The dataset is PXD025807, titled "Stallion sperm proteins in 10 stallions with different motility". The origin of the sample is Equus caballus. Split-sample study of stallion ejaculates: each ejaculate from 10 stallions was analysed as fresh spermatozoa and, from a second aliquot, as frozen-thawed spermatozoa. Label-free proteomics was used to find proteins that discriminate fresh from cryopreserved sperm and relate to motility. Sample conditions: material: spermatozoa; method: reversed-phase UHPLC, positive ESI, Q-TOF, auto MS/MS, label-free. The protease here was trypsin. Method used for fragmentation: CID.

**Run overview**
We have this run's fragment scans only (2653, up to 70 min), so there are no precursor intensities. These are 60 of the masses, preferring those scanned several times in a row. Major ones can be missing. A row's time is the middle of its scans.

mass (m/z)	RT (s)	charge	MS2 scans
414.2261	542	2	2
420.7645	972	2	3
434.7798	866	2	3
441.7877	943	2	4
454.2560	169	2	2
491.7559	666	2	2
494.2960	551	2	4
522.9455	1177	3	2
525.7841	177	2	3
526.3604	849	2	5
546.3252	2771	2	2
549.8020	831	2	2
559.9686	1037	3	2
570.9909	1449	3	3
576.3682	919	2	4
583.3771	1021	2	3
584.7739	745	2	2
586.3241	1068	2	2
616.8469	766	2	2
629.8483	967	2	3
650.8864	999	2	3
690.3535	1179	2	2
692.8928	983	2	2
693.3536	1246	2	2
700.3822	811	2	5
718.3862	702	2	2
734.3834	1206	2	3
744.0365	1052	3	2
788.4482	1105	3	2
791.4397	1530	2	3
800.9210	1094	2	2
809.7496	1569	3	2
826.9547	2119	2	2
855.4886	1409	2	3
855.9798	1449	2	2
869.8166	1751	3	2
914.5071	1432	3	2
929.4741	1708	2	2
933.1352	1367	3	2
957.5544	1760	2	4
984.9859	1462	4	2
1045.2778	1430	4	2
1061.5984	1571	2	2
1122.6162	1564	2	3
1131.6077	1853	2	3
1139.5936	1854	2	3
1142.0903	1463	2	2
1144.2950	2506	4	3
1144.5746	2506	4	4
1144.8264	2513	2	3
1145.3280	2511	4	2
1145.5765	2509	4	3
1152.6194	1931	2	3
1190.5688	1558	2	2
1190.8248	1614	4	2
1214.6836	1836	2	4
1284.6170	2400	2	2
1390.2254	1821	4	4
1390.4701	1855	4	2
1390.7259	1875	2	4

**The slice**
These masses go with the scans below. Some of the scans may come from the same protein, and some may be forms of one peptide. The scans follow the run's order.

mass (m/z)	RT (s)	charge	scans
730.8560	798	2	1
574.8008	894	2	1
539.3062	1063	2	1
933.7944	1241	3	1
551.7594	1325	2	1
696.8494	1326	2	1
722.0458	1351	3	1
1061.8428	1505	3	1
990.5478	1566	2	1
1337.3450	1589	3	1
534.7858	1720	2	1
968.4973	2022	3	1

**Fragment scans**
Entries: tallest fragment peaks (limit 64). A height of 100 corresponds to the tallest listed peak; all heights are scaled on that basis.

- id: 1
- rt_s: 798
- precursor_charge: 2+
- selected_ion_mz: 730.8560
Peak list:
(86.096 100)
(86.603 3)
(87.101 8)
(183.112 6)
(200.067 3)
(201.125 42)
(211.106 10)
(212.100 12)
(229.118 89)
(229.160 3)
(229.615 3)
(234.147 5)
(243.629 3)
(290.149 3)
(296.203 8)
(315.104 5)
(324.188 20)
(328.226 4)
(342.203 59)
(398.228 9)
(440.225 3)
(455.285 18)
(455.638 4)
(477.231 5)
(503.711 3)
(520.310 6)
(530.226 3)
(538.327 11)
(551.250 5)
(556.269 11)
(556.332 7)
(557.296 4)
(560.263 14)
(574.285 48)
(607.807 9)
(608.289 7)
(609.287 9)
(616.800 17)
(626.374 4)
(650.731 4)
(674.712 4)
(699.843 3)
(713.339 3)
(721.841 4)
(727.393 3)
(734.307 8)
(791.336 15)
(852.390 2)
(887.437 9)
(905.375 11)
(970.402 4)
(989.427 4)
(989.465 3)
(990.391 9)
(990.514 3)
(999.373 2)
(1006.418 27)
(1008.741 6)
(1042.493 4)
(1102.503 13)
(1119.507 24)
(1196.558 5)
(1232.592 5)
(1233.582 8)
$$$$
Putative IDs:
- EVILTNGC(cam)PGGESK (prob. 0.99)
Marked peaks: 86.096 immonium L/I | 87.101 immonium L/I 13C | 201.125 a2 | 211.106 b2-18 | 229.118 b2 | 234.147 y2 | 324.188 b3-18 | 342.203 b3 | 455.285 b4 | 477.231 y5 | 503.711 y10(2+) | 538.327 b5-18 | 551.250 y11-18(2+) | 556.269 y6-18 | 556.332 b5 | 560.263 y11(2+) | 574.285 y6 | 607.807 y12-18(2+) | 608.289 y12-17(2+) | 616.800 y12(2+) | 721.841 p-18(2+) | 727.393 b7 | 734.307 y7 | 791.336 y8 | 887.437 b8 | 905.375 y9 | 1006.418 y10 | 1102.503 y11-17 | 1119.507 y11 | 1232.592 y12

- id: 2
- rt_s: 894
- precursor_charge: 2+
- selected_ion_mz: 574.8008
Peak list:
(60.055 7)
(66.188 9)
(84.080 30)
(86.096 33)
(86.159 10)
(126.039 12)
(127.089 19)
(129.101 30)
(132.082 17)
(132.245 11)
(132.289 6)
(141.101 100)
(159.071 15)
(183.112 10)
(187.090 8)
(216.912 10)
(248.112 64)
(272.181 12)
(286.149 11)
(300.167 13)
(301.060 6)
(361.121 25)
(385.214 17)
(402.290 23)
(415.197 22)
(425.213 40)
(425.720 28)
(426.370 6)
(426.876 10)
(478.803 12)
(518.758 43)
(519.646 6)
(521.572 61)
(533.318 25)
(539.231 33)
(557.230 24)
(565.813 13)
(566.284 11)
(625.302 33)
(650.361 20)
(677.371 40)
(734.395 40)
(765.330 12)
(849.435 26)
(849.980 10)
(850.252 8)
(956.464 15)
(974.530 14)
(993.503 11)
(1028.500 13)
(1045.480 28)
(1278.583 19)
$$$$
Putative IDs:
- LWDGSGMVKR (prob. 0.90)
Marked peaks: 84.080 immonium K-17 | 86.096 immonium L/I | 300.167 b2 | 415.197 b3 | 425.213 y8(2+) | 533.318 y4 | 566.284 p-17(2+) | 677.371 y6 | 734.395 y7 | 849.435 y8 | 956.464 b9-18

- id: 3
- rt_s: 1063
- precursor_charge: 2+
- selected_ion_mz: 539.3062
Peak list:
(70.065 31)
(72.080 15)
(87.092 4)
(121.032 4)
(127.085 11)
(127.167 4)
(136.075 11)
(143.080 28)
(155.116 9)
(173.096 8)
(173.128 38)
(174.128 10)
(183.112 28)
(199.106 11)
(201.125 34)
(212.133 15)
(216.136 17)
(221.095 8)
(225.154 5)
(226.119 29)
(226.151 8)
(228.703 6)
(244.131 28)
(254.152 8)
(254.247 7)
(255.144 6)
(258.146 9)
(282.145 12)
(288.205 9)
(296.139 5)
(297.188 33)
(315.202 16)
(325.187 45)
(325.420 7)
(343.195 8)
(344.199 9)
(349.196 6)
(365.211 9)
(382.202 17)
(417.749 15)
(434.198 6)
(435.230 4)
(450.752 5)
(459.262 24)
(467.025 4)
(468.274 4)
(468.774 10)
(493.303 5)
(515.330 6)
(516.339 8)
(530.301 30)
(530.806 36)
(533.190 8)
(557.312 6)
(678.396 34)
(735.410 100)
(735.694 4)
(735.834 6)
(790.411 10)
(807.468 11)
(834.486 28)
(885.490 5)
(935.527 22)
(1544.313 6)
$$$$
Putative IDs:
- AATVGYNILR (prob. 0.99)
Marked peaks: 72.080 immonium V | 136.075 immonium Y | 143.080 b2 | 173.128 internal-TV-28 | 183.112 internal-TV-18 | 201.125 internal-TV | 216.136 a3 | 226.119 b3-18 | 244.131 b3 | 258.146 internal-TVG | 288.205 y2 | 315.202 a4 | 325.187 b4-18 | 343.195 b4 | 382.202 b5-18 | 417.749 y7(2+) | 459.262 y8-18(2+) | 468.274 y8(2+) | 515.330 y4 | 530.301 p-18(2+) | 530.806 p-18(2+) 13C | 678.396 y5 | 735.410 y6 | 790.411 b8 | 834.486 y7 | 885.490 b9-18 | 935.527 y8

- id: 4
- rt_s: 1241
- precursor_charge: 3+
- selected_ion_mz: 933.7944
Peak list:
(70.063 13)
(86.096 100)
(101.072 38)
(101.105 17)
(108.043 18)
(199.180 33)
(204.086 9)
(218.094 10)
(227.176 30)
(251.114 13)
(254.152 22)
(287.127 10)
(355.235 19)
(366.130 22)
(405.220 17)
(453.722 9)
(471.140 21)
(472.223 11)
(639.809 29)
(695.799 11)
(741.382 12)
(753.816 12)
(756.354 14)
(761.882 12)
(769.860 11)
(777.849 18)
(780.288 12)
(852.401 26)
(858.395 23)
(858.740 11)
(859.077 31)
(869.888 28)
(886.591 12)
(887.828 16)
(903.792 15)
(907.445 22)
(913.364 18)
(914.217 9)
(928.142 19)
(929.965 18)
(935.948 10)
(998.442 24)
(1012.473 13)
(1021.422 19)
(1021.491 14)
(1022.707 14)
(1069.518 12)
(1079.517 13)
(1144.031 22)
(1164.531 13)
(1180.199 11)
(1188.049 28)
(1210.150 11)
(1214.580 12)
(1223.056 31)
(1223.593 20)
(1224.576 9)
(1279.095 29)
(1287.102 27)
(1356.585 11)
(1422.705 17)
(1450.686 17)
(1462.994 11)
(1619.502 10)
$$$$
Putative IDs:
- IIQASMNPSSHKLDEELC(cam)QTLTQR (prob. 0.90)
Marked peaks: 70.063 immonium P | 86.096 immonium L/I | 101.105 immonium K | 199.180 a2 | 227.176 b2 | 355.235 b3 | 453.722 y7(2+) | 761.882 b14(2+) | 858.395 y22(3+) | 1012.473 b10-17 | 1021.491 y17(2+) | 1069.518 y18-18(2+) | 1144.031 y19(2+) | 1214.580 y21-17(2+) | 1223.056 y21(2+) | 1287.102 y22(2+)

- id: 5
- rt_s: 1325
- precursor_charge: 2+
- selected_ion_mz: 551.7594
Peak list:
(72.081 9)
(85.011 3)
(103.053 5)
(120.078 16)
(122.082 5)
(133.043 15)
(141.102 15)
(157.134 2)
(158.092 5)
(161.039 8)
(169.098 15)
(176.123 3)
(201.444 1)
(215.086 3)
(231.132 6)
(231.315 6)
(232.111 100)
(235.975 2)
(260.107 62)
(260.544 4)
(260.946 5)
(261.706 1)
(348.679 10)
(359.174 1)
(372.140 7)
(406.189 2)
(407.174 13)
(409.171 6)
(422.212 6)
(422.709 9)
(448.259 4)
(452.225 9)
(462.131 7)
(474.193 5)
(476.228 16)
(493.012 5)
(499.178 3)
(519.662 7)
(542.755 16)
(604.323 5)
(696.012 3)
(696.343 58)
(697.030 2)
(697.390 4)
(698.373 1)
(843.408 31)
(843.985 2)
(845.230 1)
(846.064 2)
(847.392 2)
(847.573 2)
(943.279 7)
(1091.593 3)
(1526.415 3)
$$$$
Putative IDs:
- C(cam)VFPFNYR (prob. 0.75)
Marked peaks: 72.081 immonium V | 120.078 immonium F | 133.043 a1 | 158.092 y1-17 | 232.111 a2 | 260.107 b2 | 348.679 y5(2+) | 359.174 internal-PFN | 407.174 b3 | 422.212 y6(2+) | 452.225 y3 | 542.755 p-18(2+) | 696.343 y5 | 843.408 y6

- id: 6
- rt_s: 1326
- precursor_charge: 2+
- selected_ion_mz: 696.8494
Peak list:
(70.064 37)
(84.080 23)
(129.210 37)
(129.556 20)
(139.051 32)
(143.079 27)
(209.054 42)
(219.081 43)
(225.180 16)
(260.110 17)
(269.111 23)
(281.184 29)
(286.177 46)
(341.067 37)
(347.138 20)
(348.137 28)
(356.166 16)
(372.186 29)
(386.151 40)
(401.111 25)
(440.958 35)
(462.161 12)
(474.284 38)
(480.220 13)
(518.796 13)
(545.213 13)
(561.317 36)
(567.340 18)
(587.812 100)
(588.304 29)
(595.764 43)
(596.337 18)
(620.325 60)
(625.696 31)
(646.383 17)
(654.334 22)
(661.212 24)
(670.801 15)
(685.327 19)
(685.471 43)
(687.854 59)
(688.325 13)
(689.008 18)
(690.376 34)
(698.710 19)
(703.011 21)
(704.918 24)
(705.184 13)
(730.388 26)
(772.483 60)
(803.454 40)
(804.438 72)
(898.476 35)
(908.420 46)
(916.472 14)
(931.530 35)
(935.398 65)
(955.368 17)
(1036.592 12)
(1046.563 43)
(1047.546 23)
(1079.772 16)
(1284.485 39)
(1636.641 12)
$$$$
Putative IDs:
- SMQDKLESWLR (prob. 0.99)
Marked peaks: 84.080 immonium K-17 | 219.081 b2 | 347.138 b3 | 372.186 internal-QDK | 462.161 b4 | 474.284 y3 | 561.317 y4 | 587.812 y9(2+) | 685.327 b6-18 | 687.854 p-18(2+) | 688.325 p-17(2+) | 803.454 y6 | 931.530 y7 | 1046.563 y8

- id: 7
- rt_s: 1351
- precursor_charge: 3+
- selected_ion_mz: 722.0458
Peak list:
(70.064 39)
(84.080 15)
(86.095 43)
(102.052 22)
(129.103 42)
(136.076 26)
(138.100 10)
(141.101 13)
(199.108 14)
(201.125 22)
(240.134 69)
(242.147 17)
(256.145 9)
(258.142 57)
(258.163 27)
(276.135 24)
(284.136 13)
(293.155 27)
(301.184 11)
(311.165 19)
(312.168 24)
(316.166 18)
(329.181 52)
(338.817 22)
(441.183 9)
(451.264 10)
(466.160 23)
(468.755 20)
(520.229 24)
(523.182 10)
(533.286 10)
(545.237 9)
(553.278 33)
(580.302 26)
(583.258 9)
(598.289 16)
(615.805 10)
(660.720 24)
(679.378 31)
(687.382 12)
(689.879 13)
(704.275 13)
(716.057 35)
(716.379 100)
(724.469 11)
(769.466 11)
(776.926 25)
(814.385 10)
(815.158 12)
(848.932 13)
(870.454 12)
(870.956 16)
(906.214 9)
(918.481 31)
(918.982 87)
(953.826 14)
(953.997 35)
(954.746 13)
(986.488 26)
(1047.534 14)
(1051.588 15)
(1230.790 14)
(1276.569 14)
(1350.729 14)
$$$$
Putative IDs:
- EKAPWSSLSIEEKVELYR (prob. 0.99)
Marked peaks: 70.064 immonium P | 84.080 immonium K-17 | 86.095 immonium L/I | 136.076 immonium Y | 240.134 b2-18 | 256.145 internal-PW-28 | 258.142 b2 | 284.136 internal-PW | 301.184 a3 | 329.181 b3 | 451.264 y3 | 468.755 y7(2+) | 533.286 y8(2+) | 580.302 y4 | 679.378 y5 | 689.879 y11(2+) | 716.057 p-18(3+) | 716.379 p-17(3+) | 776.926 y13(2+) | 848.932 b15-17(2+) | 918.481 y15(2+) | 953.997 y16(2+) | 986.488 b9 | 1047.534 y8-18

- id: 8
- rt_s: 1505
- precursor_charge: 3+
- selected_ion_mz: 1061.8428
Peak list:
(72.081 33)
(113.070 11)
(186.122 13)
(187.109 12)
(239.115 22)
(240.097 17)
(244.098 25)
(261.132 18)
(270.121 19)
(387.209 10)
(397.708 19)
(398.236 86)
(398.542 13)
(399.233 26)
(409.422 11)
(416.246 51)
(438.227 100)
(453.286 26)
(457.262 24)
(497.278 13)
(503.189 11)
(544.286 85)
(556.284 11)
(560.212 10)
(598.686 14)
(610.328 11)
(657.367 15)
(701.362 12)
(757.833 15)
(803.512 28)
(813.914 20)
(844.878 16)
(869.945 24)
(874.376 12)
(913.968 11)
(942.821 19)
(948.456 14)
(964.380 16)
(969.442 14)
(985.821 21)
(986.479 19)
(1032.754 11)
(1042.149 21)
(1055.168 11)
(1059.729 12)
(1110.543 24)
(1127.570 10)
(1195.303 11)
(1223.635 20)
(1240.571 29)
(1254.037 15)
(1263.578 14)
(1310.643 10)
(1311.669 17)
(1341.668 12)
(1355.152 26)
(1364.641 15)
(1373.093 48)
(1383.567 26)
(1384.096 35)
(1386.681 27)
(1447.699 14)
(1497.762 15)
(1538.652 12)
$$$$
Putative IDs: unassigned

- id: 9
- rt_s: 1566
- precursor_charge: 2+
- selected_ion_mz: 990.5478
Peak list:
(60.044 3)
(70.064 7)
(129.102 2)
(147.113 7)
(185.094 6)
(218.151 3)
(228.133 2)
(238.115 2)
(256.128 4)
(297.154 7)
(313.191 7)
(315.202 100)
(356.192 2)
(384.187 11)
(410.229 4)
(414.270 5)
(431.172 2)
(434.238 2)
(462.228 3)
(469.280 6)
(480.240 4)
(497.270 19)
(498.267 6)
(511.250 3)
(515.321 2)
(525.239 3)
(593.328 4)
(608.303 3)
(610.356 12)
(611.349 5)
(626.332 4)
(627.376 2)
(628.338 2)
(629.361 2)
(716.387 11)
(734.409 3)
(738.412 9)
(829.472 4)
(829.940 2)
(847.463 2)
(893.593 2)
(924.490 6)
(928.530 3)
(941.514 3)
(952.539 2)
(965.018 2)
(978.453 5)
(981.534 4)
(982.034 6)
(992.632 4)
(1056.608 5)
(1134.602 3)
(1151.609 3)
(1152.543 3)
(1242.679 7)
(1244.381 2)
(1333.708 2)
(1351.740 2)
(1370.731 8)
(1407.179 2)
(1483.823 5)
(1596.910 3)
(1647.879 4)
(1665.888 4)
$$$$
Putative IDs:
- SPAQILQWQVLSNTVPAK (prob. 0.99)
Marked peaks: 60.044 a1 | 70.064 immonium P | 129.102 y1-18 | 147.113 y1 | 185.094 b2 | 218.151 y2 | 228.133 a3 | 238.115 b3-18 | 256.128 b3 | 297.154 internal-PAQ | 315.202 y3 | 356.192 a4 | 384.187 b4 | 414.270 y4 | 480.240 b5-17 | 497.270 b5 | 515.321 y5 | 593.328 b6-17 | 610.356 b6 | 611.349 y6-18 | 629.361 y6 | 716.387 y7 | 738.412 b7 | 829.472 y8 | 924.490 b8 | 981.534 p-18(2+) | 982.034 p-17(2+) | 1056.608 y10 | 1134.602 b10-17 | 1151.609 b10 | 1242.679 y11 | 1333.708 b12-18 | 1351.740 b12 | 1370.731 y12 | 1483.823 y13 | 1596.910 y14 | 1647.879 b15-18 | 1665.888 b15

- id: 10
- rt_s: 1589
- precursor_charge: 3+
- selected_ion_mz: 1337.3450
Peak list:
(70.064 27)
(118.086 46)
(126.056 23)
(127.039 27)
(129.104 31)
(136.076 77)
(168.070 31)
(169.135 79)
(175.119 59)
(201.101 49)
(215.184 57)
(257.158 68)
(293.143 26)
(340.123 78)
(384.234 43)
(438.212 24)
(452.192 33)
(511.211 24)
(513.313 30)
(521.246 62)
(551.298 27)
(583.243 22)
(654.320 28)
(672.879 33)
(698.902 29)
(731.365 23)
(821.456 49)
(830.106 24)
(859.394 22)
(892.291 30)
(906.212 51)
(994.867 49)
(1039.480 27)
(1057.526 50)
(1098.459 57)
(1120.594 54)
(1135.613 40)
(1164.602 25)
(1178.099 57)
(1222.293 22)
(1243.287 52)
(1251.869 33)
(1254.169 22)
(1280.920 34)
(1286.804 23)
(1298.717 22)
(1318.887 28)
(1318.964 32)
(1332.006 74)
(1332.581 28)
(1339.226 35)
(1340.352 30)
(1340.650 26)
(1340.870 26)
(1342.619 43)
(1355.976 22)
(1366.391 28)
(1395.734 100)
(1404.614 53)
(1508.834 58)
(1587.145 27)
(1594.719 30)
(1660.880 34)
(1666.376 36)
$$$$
Putative IDs:
- YPSYGLNYYQQKPVALINNQFLPYPYYAKPAAVR (prob. 0.60)
Marked peaks: 70.064 immonium P | 136.076 immonium Y | 175.119 y1 | 257.158 y5(2+) | 511.211 b4 | 513.313 y5 | 1135.613 y10 | 1178.099 b20(2+) | 1395.734 y12 | 1508.834 y13

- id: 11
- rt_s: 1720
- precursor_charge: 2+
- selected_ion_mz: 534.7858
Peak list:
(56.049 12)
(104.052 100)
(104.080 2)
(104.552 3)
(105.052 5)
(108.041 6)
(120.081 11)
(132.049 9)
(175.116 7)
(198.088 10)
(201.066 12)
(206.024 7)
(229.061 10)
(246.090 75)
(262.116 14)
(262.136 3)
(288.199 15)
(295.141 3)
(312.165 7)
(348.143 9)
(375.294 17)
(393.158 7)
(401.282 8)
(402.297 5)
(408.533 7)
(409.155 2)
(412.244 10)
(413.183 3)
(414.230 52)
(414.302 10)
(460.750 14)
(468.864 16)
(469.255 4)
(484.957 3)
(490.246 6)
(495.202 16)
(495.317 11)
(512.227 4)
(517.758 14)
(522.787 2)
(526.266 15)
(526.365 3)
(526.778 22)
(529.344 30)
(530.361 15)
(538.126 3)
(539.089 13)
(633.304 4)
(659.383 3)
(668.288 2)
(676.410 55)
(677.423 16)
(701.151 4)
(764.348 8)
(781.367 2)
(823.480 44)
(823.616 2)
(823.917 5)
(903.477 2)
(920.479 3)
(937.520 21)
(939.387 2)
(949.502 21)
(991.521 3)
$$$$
Putative IDs:
- MNFFQLLR (prob. 0.99)
Marked peaks: 104.052 immonium M | 120.081 immonium F | 175.116 y1 | 229.061 b2-17 | 246.090 b2 | 262.116 internal-NF | 288.199 y2 | 295.141 internal-FF | 393.158 b3 | 401.282 y3 | 412.244 y6(2+) | 460.750 y7-17(2+) | 526.266 p-17(2+) | 529.344 y4 | 659.383 y5-17 | 668.288 b5 | 676.410 y5 | 764.348 b6-17 | 781.367 b6 | 823.480 y6 | 937.520 y7

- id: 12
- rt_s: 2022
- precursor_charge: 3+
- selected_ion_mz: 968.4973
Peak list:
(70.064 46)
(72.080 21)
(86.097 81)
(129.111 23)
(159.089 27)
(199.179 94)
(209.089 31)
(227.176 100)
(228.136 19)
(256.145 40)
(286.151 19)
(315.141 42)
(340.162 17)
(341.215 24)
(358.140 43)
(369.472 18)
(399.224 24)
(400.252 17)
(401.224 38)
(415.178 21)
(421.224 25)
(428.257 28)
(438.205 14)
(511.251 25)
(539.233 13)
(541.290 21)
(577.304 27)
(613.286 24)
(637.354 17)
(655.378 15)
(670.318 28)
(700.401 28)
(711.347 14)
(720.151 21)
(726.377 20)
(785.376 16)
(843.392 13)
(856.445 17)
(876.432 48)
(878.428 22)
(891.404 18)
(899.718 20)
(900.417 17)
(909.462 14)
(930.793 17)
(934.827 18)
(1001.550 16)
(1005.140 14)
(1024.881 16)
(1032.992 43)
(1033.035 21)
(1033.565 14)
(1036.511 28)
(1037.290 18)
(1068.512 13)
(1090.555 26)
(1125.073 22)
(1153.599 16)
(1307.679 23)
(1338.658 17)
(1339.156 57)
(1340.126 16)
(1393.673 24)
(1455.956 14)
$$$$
Putative IDs: unassigned

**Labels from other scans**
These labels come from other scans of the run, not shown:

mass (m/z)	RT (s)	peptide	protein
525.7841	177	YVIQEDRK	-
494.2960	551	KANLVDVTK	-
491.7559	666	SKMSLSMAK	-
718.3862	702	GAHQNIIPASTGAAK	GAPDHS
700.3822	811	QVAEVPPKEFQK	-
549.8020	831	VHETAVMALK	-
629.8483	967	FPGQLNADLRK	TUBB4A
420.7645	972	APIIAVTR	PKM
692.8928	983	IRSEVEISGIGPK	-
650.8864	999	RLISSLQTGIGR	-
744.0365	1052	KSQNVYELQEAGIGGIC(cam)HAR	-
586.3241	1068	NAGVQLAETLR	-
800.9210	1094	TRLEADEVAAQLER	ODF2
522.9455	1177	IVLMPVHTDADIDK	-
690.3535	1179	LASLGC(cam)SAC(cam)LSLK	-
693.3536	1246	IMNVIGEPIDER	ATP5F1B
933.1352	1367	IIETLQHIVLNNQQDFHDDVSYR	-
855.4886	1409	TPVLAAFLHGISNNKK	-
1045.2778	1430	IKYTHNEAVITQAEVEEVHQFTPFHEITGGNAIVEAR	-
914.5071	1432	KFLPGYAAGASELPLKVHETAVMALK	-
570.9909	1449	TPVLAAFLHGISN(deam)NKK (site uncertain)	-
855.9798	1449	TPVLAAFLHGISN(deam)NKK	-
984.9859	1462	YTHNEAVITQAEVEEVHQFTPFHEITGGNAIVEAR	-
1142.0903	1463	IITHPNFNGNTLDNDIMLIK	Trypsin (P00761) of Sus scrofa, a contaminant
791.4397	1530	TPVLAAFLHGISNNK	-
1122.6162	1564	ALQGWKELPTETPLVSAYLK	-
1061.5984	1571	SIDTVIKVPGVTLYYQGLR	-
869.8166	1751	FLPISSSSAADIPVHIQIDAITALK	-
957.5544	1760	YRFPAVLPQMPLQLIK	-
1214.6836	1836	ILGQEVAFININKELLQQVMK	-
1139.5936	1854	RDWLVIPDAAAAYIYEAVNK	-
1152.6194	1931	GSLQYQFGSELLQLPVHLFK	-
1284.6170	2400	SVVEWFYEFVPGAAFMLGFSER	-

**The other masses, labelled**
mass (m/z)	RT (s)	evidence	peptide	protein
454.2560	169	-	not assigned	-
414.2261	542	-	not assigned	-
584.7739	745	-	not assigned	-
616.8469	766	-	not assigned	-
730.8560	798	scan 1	EVILTNGC(cam)PGGESK	SPACA1
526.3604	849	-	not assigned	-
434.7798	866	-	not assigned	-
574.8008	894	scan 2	LWDGSGMVKR	IL4I1
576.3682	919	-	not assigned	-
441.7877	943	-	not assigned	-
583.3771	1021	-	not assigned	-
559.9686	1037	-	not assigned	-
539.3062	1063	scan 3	AATVGYNILR	ASRGL1
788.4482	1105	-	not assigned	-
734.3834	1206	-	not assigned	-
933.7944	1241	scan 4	IIQASMNPSSHKLDEELC(cam)QTLTQR	SPATC1
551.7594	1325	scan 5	C(cam)VFPFNYR (uncertain)	Seminal plasma protein HSP-1 (P81121), if the peptide is right
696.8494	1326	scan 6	SMQDKLESWLR	SPATA18
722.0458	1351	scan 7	EKAPWSSLSIEEKVELYR	COX4I1
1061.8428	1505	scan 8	not assigned	-
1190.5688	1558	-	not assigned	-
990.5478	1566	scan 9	SPAQILQWQVLSNTVPAK	CSN3 of Bos taurus, a contaminant
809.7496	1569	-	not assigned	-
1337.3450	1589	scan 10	YPSYGLNYYQQKPVALINNQFLPYPYYAKPAAVR (uncertain)	CSN3 of Bos taurus, a contaminant, if the peptide is right
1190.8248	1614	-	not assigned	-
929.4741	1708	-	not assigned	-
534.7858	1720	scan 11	MNFFQLLR	Chromosome 1 C15orf48 homolog (A0A9R1SP88)
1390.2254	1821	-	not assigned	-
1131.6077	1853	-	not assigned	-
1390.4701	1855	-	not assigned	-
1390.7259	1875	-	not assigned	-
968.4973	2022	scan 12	not assigned	-
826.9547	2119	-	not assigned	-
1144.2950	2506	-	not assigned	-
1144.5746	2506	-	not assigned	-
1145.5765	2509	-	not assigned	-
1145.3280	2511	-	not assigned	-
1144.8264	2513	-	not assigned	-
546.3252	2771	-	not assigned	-